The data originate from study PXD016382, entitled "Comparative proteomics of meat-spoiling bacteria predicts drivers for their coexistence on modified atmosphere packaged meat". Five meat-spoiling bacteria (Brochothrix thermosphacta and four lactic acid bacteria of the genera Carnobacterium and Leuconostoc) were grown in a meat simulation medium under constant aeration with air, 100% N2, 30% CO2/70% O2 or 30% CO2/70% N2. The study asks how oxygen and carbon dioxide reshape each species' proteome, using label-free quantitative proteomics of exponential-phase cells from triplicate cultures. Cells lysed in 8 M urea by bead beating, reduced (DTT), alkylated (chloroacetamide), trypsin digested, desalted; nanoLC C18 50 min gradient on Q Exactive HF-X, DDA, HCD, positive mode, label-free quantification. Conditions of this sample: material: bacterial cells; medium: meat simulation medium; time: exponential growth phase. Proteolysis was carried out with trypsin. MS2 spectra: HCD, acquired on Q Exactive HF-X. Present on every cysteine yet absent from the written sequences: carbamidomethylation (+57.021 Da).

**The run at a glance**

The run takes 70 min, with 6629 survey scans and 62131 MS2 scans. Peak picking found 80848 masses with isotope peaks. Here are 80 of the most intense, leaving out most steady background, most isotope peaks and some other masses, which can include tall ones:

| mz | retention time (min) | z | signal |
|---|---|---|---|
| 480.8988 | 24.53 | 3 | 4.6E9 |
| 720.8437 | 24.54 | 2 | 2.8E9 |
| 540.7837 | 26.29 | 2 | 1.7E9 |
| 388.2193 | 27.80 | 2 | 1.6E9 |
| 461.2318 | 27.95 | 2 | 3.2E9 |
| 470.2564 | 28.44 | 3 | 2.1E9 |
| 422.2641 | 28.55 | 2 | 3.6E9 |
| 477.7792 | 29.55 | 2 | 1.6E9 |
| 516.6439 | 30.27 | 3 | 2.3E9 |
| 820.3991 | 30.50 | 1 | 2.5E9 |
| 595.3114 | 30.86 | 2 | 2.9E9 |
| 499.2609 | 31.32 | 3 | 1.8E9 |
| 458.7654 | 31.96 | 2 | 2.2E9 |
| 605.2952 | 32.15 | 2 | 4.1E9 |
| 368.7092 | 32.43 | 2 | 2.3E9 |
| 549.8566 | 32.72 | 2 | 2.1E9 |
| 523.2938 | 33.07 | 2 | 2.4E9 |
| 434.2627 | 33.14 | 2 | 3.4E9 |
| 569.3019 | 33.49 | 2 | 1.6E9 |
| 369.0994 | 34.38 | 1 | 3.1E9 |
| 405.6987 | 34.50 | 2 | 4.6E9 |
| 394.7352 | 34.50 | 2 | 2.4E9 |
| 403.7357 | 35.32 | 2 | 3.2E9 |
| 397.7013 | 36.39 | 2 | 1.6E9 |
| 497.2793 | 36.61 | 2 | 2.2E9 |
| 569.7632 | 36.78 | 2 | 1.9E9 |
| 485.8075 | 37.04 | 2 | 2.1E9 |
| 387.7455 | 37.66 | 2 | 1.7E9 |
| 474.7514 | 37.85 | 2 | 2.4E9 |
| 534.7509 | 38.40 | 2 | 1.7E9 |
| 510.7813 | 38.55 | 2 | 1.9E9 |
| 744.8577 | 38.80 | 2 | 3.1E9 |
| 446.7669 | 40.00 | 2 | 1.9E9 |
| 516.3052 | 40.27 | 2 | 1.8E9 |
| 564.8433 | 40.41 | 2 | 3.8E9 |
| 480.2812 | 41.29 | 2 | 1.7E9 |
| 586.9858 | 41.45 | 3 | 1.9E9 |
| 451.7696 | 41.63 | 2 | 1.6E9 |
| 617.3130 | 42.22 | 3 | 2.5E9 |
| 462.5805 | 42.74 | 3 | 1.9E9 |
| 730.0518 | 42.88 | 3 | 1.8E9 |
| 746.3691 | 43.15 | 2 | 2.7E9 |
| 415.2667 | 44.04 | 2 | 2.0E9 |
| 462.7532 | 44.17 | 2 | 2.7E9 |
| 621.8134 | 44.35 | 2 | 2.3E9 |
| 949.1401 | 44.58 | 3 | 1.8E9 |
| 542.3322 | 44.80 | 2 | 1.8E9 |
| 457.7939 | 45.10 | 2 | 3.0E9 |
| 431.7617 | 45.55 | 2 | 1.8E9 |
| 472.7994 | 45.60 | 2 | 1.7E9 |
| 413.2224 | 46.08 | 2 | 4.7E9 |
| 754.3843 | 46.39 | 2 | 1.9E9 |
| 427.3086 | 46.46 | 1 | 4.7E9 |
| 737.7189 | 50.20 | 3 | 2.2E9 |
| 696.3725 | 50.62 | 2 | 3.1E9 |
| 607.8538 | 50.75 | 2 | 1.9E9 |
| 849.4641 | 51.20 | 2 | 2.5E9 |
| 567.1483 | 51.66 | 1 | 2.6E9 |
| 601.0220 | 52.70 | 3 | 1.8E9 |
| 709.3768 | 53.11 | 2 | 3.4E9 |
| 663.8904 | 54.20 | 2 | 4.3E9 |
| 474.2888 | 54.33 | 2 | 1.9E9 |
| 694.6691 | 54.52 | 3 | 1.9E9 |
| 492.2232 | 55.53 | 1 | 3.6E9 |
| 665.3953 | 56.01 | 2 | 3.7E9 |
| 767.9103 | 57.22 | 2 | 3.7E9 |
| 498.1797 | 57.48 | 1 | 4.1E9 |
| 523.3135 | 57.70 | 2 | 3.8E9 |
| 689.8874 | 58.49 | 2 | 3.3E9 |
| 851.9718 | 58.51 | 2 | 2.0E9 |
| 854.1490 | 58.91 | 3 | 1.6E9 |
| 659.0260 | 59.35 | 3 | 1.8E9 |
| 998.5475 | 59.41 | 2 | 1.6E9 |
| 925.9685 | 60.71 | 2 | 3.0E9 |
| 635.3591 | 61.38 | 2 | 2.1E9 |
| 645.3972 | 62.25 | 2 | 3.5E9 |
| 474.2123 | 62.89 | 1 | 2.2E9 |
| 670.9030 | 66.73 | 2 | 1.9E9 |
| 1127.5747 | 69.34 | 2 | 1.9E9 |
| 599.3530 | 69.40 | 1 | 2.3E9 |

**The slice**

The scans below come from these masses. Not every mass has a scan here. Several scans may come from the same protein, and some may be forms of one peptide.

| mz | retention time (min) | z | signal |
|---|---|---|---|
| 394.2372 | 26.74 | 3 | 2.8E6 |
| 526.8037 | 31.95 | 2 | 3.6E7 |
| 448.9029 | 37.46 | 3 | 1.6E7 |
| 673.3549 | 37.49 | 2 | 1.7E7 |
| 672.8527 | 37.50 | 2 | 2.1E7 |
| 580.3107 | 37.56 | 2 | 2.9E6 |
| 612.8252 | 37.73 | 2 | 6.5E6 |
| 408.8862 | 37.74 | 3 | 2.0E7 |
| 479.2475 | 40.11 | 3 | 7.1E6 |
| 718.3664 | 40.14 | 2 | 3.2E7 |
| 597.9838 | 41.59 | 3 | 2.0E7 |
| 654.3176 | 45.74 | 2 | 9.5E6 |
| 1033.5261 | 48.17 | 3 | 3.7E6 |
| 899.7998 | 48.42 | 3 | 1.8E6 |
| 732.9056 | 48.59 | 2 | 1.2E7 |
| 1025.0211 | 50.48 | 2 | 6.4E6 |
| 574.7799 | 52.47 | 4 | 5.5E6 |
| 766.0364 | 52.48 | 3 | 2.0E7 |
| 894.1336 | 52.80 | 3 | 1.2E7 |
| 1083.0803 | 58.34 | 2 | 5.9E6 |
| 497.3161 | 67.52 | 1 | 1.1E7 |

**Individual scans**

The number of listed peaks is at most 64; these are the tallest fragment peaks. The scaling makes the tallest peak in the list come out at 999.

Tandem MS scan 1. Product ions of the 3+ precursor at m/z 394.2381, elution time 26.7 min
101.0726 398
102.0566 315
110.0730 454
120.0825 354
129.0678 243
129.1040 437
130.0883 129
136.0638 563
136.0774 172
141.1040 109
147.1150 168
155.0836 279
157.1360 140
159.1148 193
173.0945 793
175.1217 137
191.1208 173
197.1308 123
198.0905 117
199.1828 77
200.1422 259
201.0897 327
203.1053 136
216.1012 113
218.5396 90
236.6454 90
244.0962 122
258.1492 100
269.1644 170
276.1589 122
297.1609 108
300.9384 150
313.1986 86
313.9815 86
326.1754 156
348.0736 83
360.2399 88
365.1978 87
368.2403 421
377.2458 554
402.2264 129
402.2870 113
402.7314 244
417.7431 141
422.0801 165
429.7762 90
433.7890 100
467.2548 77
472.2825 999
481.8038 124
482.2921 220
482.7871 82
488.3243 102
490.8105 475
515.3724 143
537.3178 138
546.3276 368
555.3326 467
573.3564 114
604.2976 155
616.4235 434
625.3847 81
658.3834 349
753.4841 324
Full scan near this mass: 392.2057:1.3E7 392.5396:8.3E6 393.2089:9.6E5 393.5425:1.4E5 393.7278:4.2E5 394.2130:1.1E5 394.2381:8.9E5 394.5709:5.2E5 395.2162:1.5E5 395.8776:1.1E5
Candidate peptides: {"AENIHTIVRK": 0.99}
Protein: Glycine betaine ABC transporter substrate-binding protein (RAK27_16960, A0AAW9K3H3)
Fragment matches: y1 (147.1150); y3 (402.2870); y4 (515.3724); y5 (616.4235); y6 (753.4841); y6²⁺ (377.2458); y7²⁺ (433.7890); y8²⁺ (490.8105); y9²⁺ (555.3326); b2 (201.0897); y1-H2O (129.1040); y1-NH3 (130.0883); y6-H2O²⁺ (368.2403); y8-H2O²⁺ (481.8038); y8-NH3²⁺ (482.2921); y9-H2O²⁺ (546.3276); a2 (173.0945); int(NIH) (365.1978); Imm-E (102.0566); Imm-H (110.0730)

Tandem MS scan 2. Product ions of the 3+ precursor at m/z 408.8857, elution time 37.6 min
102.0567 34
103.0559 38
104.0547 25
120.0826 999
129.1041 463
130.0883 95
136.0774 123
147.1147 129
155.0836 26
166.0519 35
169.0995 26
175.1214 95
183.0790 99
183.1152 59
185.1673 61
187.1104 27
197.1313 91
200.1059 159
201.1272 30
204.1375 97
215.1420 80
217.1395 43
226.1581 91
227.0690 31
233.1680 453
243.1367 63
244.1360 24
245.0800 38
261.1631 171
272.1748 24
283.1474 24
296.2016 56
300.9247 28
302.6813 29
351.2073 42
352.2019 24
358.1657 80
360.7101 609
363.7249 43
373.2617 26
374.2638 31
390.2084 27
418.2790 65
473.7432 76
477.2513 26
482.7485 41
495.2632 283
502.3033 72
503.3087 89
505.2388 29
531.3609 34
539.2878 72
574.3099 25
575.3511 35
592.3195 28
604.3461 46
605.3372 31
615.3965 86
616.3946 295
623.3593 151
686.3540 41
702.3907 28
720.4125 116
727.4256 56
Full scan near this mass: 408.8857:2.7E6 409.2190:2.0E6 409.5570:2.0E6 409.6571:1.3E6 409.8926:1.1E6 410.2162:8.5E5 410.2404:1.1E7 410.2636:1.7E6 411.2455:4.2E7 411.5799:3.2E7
Candidate peptides: {"FLEDPKGSFGK": 0.99}
Protein: Glycine betaine ABC transporter substrate-binding protein (RAK27_16960, A0AAW9K3H3)
Fragment matches: y1 (147.1147); y2 (204.1375); y3 (351.2073); y5 (495.2632); y6 (623.3593); y7 (720.4125); y7²⁺ (360.7101); y9²⁺ (482.7485); y10²⁺ (539.2878); b2 (261.1631); b3 (390.2084); b4 (505.2388); y1-H2O (129.1041); y1-NH3 (130.0883); y2-NH3 (187.1104); y5-H2O (477.2513); y9-H2O²⁺ (473.7432); a2 (233.1680); int(LE-CO) (215.1420); int(PK) (226.1581); int(ED-H2O) (227.0690); int(LE) (243.1367); int(ED) (245.0800); int(LED) (358.1657); int(PKGSFG) (574.3099); Imm-E (102.0567); Imm-F (120.0826)

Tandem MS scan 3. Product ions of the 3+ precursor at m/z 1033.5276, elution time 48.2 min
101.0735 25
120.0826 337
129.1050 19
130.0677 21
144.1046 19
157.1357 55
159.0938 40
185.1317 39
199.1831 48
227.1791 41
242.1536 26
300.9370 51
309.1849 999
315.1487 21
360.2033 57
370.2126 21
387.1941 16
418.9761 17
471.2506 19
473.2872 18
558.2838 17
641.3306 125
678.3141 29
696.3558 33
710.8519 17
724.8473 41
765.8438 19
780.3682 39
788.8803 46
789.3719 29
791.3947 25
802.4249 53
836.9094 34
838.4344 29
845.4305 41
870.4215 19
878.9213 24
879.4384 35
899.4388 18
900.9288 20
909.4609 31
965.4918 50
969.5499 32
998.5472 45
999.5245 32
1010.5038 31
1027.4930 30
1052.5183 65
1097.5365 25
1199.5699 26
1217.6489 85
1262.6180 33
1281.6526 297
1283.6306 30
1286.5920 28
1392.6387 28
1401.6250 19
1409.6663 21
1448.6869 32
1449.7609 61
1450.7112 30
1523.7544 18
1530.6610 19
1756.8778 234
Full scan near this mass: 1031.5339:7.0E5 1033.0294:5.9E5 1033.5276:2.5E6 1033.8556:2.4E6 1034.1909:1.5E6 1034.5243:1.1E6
Candidate peptides: {"AISDYQLDKNNWQLQPSSTAAM(ox)TSTLAK": 0.90}
Protein: Glycine betaine ABC transporter substrate-binding protein (RAK27_16960, A0AAW9K3H3)
Fragment matches: y8 (838.4344); y9 (909.4609); y10 (1010.5038); y11 (1097.5365); y13 (1281.6526); y13²⁺ (641.3306); y14 (1409.6663); b2 (185.1317); b4 (387.1941); b6 (678.3141); b7 (791.3947); b11 (1262.6180); b12 (1448.6869); b12²⁺ (724.8473); b13²⁺ (788.8803); b14²⁺ (845.4305); y13-CH4SO (1217.6489); y14-H2O²⁺ (696.3558); b13-NH3²⁺ (780.3682); b14-NH3²⁺ (836.9094); b15-NH3²⁺ (900.9288); a2 (157.1357); parent-H2O³⁺ (1027.4930); int(QLQ) (370.2126); Imm-W (159.0938)

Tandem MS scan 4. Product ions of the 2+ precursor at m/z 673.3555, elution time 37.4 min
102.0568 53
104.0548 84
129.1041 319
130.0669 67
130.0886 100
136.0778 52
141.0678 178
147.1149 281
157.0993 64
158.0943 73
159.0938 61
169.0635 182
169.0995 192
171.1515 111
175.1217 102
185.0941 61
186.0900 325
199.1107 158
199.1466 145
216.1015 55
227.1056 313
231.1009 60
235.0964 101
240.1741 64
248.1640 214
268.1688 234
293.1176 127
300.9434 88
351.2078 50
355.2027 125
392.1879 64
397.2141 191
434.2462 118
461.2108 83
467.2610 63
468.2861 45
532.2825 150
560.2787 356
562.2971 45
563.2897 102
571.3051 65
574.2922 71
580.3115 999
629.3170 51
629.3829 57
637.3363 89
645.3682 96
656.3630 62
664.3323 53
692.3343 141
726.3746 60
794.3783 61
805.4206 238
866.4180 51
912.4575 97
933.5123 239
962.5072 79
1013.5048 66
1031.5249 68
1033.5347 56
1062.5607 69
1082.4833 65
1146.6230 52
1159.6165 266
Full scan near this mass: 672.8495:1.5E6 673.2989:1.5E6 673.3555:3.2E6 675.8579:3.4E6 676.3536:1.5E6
Candidate peptides: {"ANPEKLEEWTK as its M+1 isotope": 0.99}
Protein: Glycine betaine ABC transporter substrate-binding protein (RAK27_16960, A0AAW9K3H3)
Fragment matches: y1 (147.1149); y2 (248.1640); y3 (434.2462); y4 (563.2897); y5 (692.3343); y6 (805.4206); y7 (933.5123); y7²⁺ (467.2610); y8 (1062.5607); y9 (1159.6165); y9²⁺ (580.3115); y10²⁺ (637.3363); b2 (186.0900); y1-H2O (129.1041); y1-NH3 (130.0886); y9-H2O²⁺ (571.3051); b2-NH3 (169.0635); a2 (158.0943); int(PE-CO) (199.1107); int(PE) (227.1056); int(PEK) (355.2027); int(PEKL) (468.2861); int(PEKLEE) (726.3746); Imm-E (102.0568); Imm-W (159.0938)

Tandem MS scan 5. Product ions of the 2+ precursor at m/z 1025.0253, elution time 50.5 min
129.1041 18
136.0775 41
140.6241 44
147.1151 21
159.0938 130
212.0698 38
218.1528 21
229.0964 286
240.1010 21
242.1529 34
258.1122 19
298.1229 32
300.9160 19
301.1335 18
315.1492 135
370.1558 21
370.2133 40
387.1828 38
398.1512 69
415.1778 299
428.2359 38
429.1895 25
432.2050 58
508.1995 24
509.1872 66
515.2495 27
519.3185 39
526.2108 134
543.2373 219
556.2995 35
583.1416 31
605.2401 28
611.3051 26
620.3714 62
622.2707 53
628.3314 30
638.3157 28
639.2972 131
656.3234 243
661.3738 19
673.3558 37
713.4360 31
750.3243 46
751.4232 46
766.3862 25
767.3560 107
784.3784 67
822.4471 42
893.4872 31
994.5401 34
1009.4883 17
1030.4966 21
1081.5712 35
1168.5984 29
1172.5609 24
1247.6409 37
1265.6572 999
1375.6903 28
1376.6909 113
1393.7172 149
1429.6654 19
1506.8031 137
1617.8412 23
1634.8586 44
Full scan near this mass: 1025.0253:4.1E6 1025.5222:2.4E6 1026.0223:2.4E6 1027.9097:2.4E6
Candidate peptides: {"NNWQLQPSSTAAMTSTLAK": 0.99}
Protein: Glycine betaine ABC transporter substrate-binding protein (RAK27_16960, A0AAW9K3H3)
Fragment matches: y1 (147.1151); y2 (218.1528); y5 (519.3185); y6 (620.3714); y8 (822.4471); y9 (893.4872); y10 (994.5401); y11 (1081.5712); y12 (1168.5984); y13 (1265.6572); y14 (1393.7172); y15 (1506.8031); y16 (1634.8586); b2 (229.0964); b3 (415.1778); b4 (543.2373); b5 (656.3234); b6 (784.3784); b13 (1429.6654); y1-H2O (129.1041); y13-H2O (1247.6409); y14-NH3 (1376.6909); y16-NH3 (1617.8412); b2-NH3 (212.0698); b3-NH3 (398.1512); b4-NH3 (526.2108); b5-H2O (638.3157); b5-NH3 (639.2972); b6-NH3 (767.3560); a3 (387.1828); a5 (628.3314); int(QL) (242.1529); int(NW) (301.1335); int(WQ) (315.1492); int(QLQ) (370.2133); int(WQL) (428.2359); int(PSSTAA) (515.2495); Imm-W (159.0938)

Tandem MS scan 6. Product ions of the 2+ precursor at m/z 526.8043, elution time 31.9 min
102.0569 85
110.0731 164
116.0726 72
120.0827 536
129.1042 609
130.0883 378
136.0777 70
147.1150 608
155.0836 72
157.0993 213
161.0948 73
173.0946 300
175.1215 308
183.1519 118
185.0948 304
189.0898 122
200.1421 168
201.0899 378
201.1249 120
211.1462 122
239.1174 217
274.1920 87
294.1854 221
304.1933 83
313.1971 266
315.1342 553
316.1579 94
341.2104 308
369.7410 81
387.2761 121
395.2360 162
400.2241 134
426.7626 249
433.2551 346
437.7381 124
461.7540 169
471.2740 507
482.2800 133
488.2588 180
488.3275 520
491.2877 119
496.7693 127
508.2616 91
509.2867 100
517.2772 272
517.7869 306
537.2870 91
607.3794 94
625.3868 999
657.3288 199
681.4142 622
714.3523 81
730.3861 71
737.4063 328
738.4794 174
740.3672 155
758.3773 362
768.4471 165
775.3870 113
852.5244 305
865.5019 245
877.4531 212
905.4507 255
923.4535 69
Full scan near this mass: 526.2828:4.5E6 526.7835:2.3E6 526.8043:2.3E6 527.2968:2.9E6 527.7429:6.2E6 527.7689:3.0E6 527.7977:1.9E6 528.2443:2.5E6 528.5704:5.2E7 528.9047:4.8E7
Compared with scan 1, this peptide measures about 128.10 Da lighter. Recurring here: that scan's b2. Moved by the same mass, divided by the ion's charge: that scan's y3 to 274.1920 (y2 here), y4 to 387.2761 (y3 here), y5 to 488.3275 (y4 here), y6 to 625.3868 (y5 here), y6²⁺ to 313.1971 (y5²⁺ here).
Candidate peptides: {"AENIHTIVR": 0.99}
Protein: Glycine betaine ABC transporter substrate-binding protein (RAK27_16960, A0AAW9K3H3)
Fragment matches: y1 (175.1215); y2 (274.1920); y3 (387.2761); y4 (488.3275); y5 (625.3868); y5²⁺ (313.1971); y6 (738.4794); y6²⁺ (369.7410); y7 (852.5244); y7²⁺ (426.7626); y8²⁺ (491.2877); b2 (201.0899); b3 (315.1342); y5-H2O (607.3794); y5-H2O²⁺ (304.1933); y8-H2O²⁺ (482.2800); a2 (173.0946); Imm-E (102.0569); Imm-H (110.0731)
Probably co-isolated: ERIEETFK [z=2] - y1 (147.1150); y2 (294.1854); y3 (395.2360); b5 (657.3288); b6 (758.3773); b7 (905.4507)

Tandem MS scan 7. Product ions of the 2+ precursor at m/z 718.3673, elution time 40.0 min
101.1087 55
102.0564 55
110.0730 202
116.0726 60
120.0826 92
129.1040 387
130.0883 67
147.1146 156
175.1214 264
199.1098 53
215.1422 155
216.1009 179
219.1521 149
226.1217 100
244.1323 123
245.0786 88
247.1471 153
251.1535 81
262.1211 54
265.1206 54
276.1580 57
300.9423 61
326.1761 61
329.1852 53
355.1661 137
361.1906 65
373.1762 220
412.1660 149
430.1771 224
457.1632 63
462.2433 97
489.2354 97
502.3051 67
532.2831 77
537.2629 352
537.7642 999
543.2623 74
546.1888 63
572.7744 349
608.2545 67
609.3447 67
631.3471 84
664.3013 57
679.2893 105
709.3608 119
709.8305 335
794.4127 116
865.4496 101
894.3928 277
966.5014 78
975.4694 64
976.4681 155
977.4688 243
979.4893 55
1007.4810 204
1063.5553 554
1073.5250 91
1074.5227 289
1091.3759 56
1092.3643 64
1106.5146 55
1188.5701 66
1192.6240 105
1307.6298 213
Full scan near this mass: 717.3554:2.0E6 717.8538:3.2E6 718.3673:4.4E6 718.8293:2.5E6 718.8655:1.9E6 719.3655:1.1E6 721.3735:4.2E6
Candidate peptides: {"KDEPTAYEVLDR": 0.99}
Protein: Glycine betaine ABC transporter substrate-binding protein (RAK27_16960, A0AAW9K3H3)
Fragment matches: y1 (175.1214); y4 (502.3051); y5 (631.3471); y6 (794.4127); y7 (865.4496); y8 (966.5014); y9 (1063.5553); y9²⁺ (532.2831); y11 (1307.6298); b2 (244.1323); b3 (373.1762); b2-H2O (226.1217); b3-H2O (355.1661); a1 (101.1087); parent-H2O²⁺ (709.3608); Imm-E (102.0564)
Probably co-isolated: EYHLTESDWEK [z=2] - y1 (147.1146); y2 (276.1580); b3 (430.1771); y3 (462.2433); b4 (543.2623); y5 (664.3013); y7 (894.3928); y8 (1007.4810)

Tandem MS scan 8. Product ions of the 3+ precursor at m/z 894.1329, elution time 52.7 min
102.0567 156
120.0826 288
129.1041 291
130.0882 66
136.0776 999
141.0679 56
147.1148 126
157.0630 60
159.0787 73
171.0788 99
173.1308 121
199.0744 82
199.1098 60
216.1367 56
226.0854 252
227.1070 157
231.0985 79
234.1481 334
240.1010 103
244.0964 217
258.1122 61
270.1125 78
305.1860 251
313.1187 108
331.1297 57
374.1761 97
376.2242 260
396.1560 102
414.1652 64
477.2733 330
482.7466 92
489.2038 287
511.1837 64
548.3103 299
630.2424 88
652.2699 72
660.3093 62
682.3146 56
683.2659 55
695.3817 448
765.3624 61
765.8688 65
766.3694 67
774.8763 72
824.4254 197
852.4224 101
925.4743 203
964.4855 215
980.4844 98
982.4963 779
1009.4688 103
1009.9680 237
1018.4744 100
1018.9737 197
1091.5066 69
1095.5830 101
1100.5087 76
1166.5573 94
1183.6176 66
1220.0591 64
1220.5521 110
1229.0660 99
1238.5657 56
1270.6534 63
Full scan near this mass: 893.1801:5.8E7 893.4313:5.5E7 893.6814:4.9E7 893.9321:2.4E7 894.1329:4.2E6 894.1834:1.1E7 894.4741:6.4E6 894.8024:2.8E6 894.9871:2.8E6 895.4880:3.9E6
Candidate peptides: {"KPVGEQINYTITGIDAGAGIMSSTEK": 0.60}
Protein: Glycine betaine ABC transporter substrate-binding protein (RAK27_16960, A0AAW9K3H3), if the peptide is right
Fragment matches: y1 (147.1148); y6 (682.3146); y8 (852.4224); y10 (980.4844); y12 (1166.5573); y1-H2O (129.1041); y1-NH3 (130.0882); Imm-E (102.0567); Imm-Y (136.0776)

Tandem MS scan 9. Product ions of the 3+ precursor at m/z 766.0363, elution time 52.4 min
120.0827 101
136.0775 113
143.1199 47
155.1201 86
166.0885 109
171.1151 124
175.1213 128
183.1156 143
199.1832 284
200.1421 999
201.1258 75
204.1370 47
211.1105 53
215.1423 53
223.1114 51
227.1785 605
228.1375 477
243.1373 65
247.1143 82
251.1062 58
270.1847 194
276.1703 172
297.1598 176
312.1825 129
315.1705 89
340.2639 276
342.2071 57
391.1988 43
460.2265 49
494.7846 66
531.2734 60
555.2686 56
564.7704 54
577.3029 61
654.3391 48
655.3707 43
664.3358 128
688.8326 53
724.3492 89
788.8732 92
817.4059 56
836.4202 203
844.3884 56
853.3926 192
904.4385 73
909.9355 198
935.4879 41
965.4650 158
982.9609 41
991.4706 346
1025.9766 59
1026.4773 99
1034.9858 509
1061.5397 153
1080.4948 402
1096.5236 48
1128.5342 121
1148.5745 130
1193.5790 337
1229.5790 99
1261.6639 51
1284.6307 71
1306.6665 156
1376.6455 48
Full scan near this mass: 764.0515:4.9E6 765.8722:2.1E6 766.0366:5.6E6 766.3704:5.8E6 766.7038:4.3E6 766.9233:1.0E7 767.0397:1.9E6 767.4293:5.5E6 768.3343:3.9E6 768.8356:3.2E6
Candidate peptides: {"NLSYLEEAFTHSSYVNEHR": 0.99}
Protein: Ribonuclease 3 (rnc, A0AAW9KB63)
Fragment matches: y1 (175.1213); y2 (312.1825); y4 (555.2686); y5 (654.3391); y6 (817.4059); y7 (904.4385); y8 (991.4706); y9 (1128.5342); y9²⁺ (564.7704); y10 (1229.5790); y11 (1376.6455); y11²⁺ (688.8326); y12²⁺ (724.3492); y13²⁺ (788.8732); y14²⁺ (853.3926); y15²⁺ (909.9355); y17²⁺ (1034.9858); b2 (228.1375); b3 (315.1705); y14-H2O²⁺ (844.3884); y16-NH3²⁺ (982.9609); y17-H2O²⁺ (1025.9766); y17-NH3²⁺ (1026.4773); b2-NH3 (211.1105); b3-H2O (297.1598); b4-H2O (460.2265); a2 (200.1421); int(LS-H2O) (183.1156); int(LS) (201.1258); int(LE-CO) (215.1423); int(SY-CO) (223.1114); int(LE) (243.1373); int(SY) (251.1062); Imm-F (120.0827); Imm-Y (136.0775)
Probably co-isolated: ILILDEATSSVDTR [z=2] - b2 (227.1785); y2 (276.1703); b3 (340.2639); y3 (391.1988); y5 (577.3029); y6 (664.3358); y8 (836.4202); y9 (965.4650); y10 (1080.4948); y11 (1193.5790); y12 (1306.6665)

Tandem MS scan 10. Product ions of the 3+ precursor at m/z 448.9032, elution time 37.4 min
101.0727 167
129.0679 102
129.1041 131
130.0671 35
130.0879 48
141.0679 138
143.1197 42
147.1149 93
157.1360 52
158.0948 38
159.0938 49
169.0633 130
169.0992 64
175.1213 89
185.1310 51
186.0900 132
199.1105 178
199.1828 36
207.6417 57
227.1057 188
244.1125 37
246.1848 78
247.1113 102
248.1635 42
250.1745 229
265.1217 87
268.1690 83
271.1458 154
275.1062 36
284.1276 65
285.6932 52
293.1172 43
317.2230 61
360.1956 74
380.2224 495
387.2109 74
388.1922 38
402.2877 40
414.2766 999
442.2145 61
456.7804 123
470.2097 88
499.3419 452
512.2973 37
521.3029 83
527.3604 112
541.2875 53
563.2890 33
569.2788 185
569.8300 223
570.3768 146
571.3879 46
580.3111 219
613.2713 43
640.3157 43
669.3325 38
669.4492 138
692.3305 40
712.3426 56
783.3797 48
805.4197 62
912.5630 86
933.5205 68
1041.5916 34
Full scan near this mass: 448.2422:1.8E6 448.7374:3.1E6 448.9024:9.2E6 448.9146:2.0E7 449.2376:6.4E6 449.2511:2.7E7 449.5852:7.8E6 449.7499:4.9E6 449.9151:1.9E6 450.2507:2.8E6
Candidate peptides: {"ANPEKLEEWTK": 0.90}
Protein: Glycine betaine ABC transporter substrate-binding protein (RAK27_16960, A0AAW9K3H3)
Fragment matches: y1 (147.1149); y2 (248.1635); y4 (563.2890); y5 (692.3305); y6 (805.4197); y7 (933.5205); y9²⁺ (580.3111); y9³⁺ (387.2109); b2 (186.0900); y1-H2O (129.1041); y1-NH3 (130.0879); b2-NH3 (169.0633); a2 (158.0948); Imm-W (159.0938)

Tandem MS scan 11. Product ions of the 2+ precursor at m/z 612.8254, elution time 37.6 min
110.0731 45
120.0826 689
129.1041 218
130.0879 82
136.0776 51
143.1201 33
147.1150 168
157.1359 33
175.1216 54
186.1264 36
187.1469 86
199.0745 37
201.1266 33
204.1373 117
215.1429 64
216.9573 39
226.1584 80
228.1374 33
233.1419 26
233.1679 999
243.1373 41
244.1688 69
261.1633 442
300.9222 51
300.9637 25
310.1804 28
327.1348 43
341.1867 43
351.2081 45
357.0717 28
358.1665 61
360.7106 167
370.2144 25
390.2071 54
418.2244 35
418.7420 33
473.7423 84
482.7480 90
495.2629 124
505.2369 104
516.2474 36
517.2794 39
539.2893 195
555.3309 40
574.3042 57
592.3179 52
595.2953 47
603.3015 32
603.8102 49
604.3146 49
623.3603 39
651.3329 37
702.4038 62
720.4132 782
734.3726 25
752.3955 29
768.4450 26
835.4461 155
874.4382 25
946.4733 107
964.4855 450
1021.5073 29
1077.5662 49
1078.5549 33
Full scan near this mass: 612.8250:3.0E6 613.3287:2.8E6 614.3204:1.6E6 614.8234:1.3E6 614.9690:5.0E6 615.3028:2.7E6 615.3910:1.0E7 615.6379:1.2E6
Same neutral mass as scan 2, at another charge and at about the same time. The peaks in common include that scan's y2, y3, y5, y6, y7, y7²⁺, y9²⁺ and y10²⁺.
Candidate peptides: {"FLEDPKGSFGK": 0.99}
Protein: Glycine betaine ABC transporter substrate-binding protein (RAK27_16960, A0AAW9K3H3)
Fragment matches: y1 (147.1150); y2 (204.1373); y3 (351.2081); y5 (495.2629); y6 (623.3603); y7 (720.4132); y7²⁺ (360.7106); y8 (835.4461); y8²⁺ (418.2244); y9 (964.4855); y9²⁺ (482.7480); y10 (1077.5662); y10²⁺ (539.2893); b2 (261.1633); b3 (390.2071); b4 (505.2369); b8 (874.4382); b9 (1021.5073); y1-H2O (129.1041); y1-NH3 (130.0879); y2-H2O (186.1264); y7-H2O (702.4038); y9-H2O (946.4733); y9-H2O²⁺ (473.7423); a2 (233.1679); parent-NH3²⁺ (604.3146); int(LE-CO) (215.1429); int(PK) (226.1584); int(LE) (243.1373); int(DPK) (341.1867); int(LED) (358.1665); int(PKGS) (370.2144); int(PKGSFG) (574.3042); Imm-F (120.0826)

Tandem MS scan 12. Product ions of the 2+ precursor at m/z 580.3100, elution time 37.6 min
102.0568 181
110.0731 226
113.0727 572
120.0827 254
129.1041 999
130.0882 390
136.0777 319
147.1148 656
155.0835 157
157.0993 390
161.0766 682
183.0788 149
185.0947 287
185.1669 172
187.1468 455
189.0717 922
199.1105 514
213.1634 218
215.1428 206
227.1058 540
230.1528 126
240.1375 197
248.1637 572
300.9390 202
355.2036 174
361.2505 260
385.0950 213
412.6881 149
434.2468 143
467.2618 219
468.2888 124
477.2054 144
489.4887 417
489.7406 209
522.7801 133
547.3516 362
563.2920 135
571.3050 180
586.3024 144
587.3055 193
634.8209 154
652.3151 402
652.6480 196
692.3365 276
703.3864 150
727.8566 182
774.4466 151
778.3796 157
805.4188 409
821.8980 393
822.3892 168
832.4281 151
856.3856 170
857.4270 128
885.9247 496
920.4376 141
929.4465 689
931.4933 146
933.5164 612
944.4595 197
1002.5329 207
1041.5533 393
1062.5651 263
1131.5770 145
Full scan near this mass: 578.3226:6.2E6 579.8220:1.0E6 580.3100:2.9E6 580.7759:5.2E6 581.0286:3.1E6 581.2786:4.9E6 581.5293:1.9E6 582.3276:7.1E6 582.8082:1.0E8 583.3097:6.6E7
Against scan 10, the neutral mass is about 185.08 Da lighter. The peaks in common include scan 10's y1, y2, y4, y5, y6 and y7.
Candidate peptides: {"PEKLEEWTK": 0.99}
Protein: Glycine betaine ABC transporter substrate-binding protein (RAK27_16960, A0AAW9K3H3)
Fragment matches: y1 (147.1148); y2 (248.1637); y3 (434.2468); y4 (563.2920); y5 (692.3365); y6 (805.4188); y7 (933.5164); y7²⁺ (467.2618); y8 (1062.5651); b2 (227.1058); b3 (355.2036); b4 (468.2888); y1-H2O (129.1041); y1-NH3 (130.0882); y2-H2O (230.1528); y8-H2O²⁺ (522.7801); a2 (199.1105); parent-H2O²⁺ (571.3050); Imm-E (102.0568)

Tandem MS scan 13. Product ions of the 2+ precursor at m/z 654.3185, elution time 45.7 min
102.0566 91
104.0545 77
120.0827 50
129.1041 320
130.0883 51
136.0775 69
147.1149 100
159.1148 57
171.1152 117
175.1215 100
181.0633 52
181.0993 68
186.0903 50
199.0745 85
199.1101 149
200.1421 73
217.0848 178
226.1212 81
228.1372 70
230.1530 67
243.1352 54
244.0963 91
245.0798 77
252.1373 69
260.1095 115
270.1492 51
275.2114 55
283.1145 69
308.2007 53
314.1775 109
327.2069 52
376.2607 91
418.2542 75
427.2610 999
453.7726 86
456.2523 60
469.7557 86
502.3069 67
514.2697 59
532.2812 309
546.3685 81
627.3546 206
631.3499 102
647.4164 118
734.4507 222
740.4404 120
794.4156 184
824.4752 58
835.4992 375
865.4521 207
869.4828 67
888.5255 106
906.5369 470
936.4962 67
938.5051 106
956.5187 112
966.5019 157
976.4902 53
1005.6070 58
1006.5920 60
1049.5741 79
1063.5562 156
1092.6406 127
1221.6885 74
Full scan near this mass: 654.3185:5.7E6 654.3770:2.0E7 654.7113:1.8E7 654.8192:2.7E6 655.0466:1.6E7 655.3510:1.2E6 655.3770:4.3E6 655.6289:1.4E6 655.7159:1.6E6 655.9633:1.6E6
Against scan 7, the neutral mass is about 128.10 Da lighter. The peaks in common include that scan's y1, y4, y5, y6, y7, y8, y9 and y9²⁺. Moved by the same mass: scan 7's b3 to 245.0798 (b2 here).
Candidate peptides: {"DEPTAYEVLDR": 0.99}
Protein: Glycine betaine ABC transporter substrate-binding protein (RAK27_16960, A0AAW9K3H3)
Fragment matches: y1 (175.1215); y4 (502.3069); y5 (631.3499); y6 (794.4156); y7 (865.4521); y8 (966.5019); y9 (1063.5562); y9²⁺ (532.2812); b2 (245.0798); a2 (217.0848); int(PTA-H2O) (252.1373); int(PTA) (270.1492); Imm-E (102.0566); Imm-Y (136.0775)
Probably co-isolated: ANKAELIESVATSTGLTKK [z=3] - y1 (147.1149); b2 (186.0903); y2 (275.2114); y3 (376.2607); b5 (514.2697); y5 (546.3685); b6 (627.3546); y6 (647.4164); y7 (734.4507); b7 (740.4404); y8 (835.4992); b8 (869.4828); y9 (906.5369); b9 (956.5187); y10 (1005.6070); y11 (1092.6406); y12 (1221.6885)

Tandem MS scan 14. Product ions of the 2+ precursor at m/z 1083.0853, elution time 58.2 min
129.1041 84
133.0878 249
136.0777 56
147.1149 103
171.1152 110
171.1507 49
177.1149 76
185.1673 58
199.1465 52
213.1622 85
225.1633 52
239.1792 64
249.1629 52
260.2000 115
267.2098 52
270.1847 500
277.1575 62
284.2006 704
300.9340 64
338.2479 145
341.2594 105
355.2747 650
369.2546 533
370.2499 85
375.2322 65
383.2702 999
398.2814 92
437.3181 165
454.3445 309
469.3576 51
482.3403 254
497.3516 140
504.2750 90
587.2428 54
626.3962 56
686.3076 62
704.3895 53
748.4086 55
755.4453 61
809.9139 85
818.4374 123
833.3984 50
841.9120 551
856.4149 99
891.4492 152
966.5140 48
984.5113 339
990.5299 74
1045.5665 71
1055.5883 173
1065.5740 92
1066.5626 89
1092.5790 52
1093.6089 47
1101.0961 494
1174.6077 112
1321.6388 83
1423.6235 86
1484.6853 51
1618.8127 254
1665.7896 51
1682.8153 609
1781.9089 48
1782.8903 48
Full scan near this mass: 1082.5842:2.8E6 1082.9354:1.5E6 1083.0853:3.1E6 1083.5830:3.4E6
Candidate peptides: {"LGLVVPTYM(ox)ENINSIEDLK as its M+1 isotope": 0.99}
Protein: Glycine betaine ABC transporter substrate-binding protein (RAK27_16960, A0AAW9K3H3)
Fragment matches: y1 (147.1149); y2 (260.2000); y3 (375.2322); y4 (504.2750); y6 (704.3895); y7 (818.4374); y9 (1045.5665); y10 (1174.6077); y11 (1321.6388); y14 (1682.8153); y14²⁺ (841.9120); y15²⁺ (891.4492); b2 (171.1152); b3 (284.2006); b4 (383.2702); b5 (482.3403); y1-H2O (129.1041); y14-CH4SO (1618.8127); y14-NH3 (1665.7896); y14-CH4SO²⁺ (809.9139); y14-NH3²⁺ (833.3984); b10-CH4SO (1055.5883); a4 (355.2747); a5 (454.3445); int(VV-CO) (171.1507); int(LV-CO) (185.1673); int(VV) (199.1465); int(LV) (213.1622); int(GLV) (270.1847); int(GLVV) (369.2546); Imm-Y (136.0777)

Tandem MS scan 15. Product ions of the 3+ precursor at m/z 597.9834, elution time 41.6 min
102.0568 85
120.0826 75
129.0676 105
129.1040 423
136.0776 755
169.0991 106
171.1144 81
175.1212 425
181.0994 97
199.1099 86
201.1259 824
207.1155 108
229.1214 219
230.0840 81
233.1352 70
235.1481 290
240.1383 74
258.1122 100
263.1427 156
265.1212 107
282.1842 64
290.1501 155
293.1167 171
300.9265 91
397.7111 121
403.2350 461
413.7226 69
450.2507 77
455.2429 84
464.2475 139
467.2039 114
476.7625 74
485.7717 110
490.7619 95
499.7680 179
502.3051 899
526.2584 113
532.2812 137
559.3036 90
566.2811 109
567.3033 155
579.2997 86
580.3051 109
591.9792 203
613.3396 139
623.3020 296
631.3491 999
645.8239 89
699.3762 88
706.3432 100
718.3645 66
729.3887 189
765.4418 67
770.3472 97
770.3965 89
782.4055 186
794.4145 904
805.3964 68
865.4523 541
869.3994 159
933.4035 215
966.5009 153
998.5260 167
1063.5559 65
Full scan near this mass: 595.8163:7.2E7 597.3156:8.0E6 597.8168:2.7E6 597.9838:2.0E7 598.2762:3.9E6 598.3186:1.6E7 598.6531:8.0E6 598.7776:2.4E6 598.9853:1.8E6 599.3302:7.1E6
Compared with scan 7, the neutral mass is about 356.21 Da heavier. The peaks in common include scan 7's y1, y4, y5, y6, y7, y8, y9 and y9²⁺. Shifted by that mass: scan 7's b3 to 729.3887 (b6 here).
Candidate peptides: {"DLKKDEPTAYEVLDR": 0.99}
Protein: Glycine betaine ABC transporter substrate-binding protein (RAK27_16960, A0AAW9K3H3)
Fragment matches: y1 (175.1212); y2 (290.1501); y3 (403.2350); y4 (502.3051); y5 (631.3491); y6 (794.4145); y6²⁺ (397.7111); y7 (865.4523); y8 (966.5009); y9 (1063.5559); y9²⁺ (532.2812); y12²⁺ (718.3645); b2 (229.1214); b6 (729.3887); b7²⁺ (413.7226); b8²⁺ (464.2475); b9 (998.5260); b9²⁺ (499.7680); b11²⁺ (645.8239); y5-H2O (613.3396); b8-H2O²⁺ (455.2429); b9-H2O²⁺ (490.7619); a2 (201.1259); parent-H2O³⁺ (591.9792); int(PT-CO) (171.1144); int(PT-H2O) (181.0994); int(PT) (199.1099); int(YE-CO) (265.1212); int(YE) (293.1167); Imm-E (102.0568); Imm-Y (136.0776)
Probably co-isolated: VYYM(ox)GPM(ox)FR [z=2] - b2 (263.1427); y4 (566.2811); y5 (623.3020); y6 (770.3472); y7 (933.4035)

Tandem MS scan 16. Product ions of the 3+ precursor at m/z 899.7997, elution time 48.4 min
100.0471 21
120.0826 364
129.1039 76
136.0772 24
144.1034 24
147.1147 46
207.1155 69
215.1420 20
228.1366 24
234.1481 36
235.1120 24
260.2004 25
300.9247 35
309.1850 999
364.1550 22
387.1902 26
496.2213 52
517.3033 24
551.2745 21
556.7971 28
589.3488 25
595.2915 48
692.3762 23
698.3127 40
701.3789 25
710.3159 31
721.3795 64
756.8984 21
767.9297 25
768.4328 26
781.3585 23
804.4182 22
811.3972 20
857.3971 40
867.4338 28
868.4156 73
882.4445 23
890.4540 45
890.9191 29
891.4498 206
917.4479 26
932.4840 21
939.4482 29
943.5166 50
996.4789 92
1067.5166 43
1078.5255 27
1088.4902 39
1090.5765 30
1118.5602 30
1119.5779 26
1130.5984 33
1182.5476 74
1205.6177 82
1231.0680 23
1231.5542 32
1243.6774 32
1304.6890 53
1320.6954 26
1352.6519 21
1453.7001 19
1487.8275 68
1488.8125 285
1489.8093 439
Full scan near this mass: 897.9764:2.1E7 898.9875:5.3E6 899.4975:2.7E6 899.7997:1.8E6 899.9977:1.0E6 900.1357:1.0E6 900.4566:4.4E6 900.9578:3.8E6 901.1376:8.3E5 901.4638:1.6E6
Candidate peptides: {"KPVGEQINYTITGIDAGAGIM(ox)SSTEK as its M+1 isotope": 0.90}
Protein: Glycine betaine ABC transporter substrate-binding protein (RAK27_16960, A0AAW9K3H3)
Fragment matches: y1 (147.1147); y5 (551.2745); y6 (698.3127); y7 (811.3972); y8 (868.4156); y9 (939.4482); y10 (996.4789); y11 (1067.5166); y12 (1182.5476); y14 (1352.6519); y15 (1453.7001); b10 (1130.5984); b11 (1243.6774); b13²⁺ (701.3789); y1-H2O (129.1039); y8-CH4SO (804.4182); y10-CH4SO (932.4840); b10-H2O²⁺ (556.7971); b13-H2O²⁺ (692.3762); Imm-Y (136.0772)

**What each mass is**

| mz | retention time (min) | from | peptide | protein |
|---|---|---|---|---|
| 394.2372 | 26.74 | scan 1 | AENIHTIVRK | Glycine betaine ABC transporter substrate-binding protein (A0AAW9K3H3) |
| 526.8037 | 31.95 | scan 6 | AENIHTIVR | Glycine betaine ABC transporter substrate-binding protein (A0AAW9K3H3) |
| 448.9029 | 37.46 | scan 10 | ANPEKLEEWTK | Glycine betaine ABC transporter substrate-binding protein (A0AAW9K3H3) |
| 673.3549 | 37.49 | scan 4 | ANPEKLEEWTK as its M+1 isotope | Glycine betaine ABC transporter substrate-binding protein (A0AAW9K3H3) |
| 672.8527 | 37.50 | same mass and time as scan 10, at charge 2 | ANPEKLEEWTK | Glycine betaine ABC transporter substrate-binding protein (A0AAW9K3H3) |
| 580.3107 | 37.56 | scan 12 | PEKLEEWTK | Glycine betaine ABC transporter substrate-binding protein (A0AAW9K3H3) |
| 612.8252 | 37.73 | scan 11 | FLEDPKGSFGK | Glycine betaine ABC transporter substrate-binding protein (A0AAW9K3H3) |
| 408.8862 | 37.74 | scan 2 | FLEDPKGSFGK | Glycine betaine ABC transporter substrate-binding protein (A0AAW9K3H3) |
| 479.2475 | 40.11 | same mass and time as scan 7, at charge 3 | KDEPTAYEVLDR | Glycine betaine ABC transporter substrate-binding protein (A0AAW9K3H3) |
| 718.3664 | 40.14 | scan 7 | KDEPTAYEVLDR | Glycine betaine ABC transporter substrate-binding protein (A0AAW9K3H3) |
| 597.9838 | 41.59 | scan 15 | DLKKDEPTAYEVLDR | Glycine betaine ABC transporter substrate-binding protein (A0AAW9K3H3) |
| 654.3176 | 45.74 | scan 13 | DEPTAYEVLDR | Glycine betaine ABC transporter substrate-binding protein (A0AAW9K3H3) |
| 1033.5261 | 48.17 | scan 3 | AISDYQLDKNNWQLQPSSTAAM(ox)TSTLAK | Glycine betaine ABC transporter substrate-binding protein (A0AAW9K3H3) |
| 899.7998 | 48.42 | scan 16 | KPVGEQINYTITGIDAGAGIM(ox)SSTEK as its M+1 isotope | Glycine betaine ABC transporter substrate-binding protein (A0AAW9K3H3) |
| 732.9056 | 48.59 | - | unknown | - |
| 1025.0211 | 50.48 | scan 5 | NNWQLQPSSTAAMTSTLAK | Glycine betaine ABC transporter substrate-binding protein (A0AAW9K3H3) |
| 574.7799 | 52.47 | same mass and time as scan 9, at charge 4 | NLSYLEEAFTHSSYVNEHR | rnc |
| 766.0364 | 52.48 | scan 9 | NLSYLEEAFTHSSYVNEHR | rnc |
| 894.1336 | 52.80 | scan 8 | KPVGEQINYTITGIDAGAGIMSSTEK (uncertain) | Glycine betaine ABC transporter substrate-binding protein (A0AAW9K3H3), if the peptide is right |
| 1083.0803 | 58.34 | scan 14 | LGLVVPTYM(ox)ENINSIEDLK as its M+1 isotope | Glycine betaine ABC transporter substrate-binding protein (A0AAW9K3H3) |
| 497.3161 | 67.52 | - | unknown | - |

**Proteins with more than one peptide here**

- Scans 1, 2, 3, 4, 5, 6, 7, 10, 11, 12, 13, 14, 15 and 16: 12 peptides of Glycine betaine ABC transporter substrate-binding protein (RAK27_16960, A0AAW9K3H3). These scans cover residues 31-84, 110-145, 176-186 and 278-296 of its 296 residues. Scan 8 may belong here too.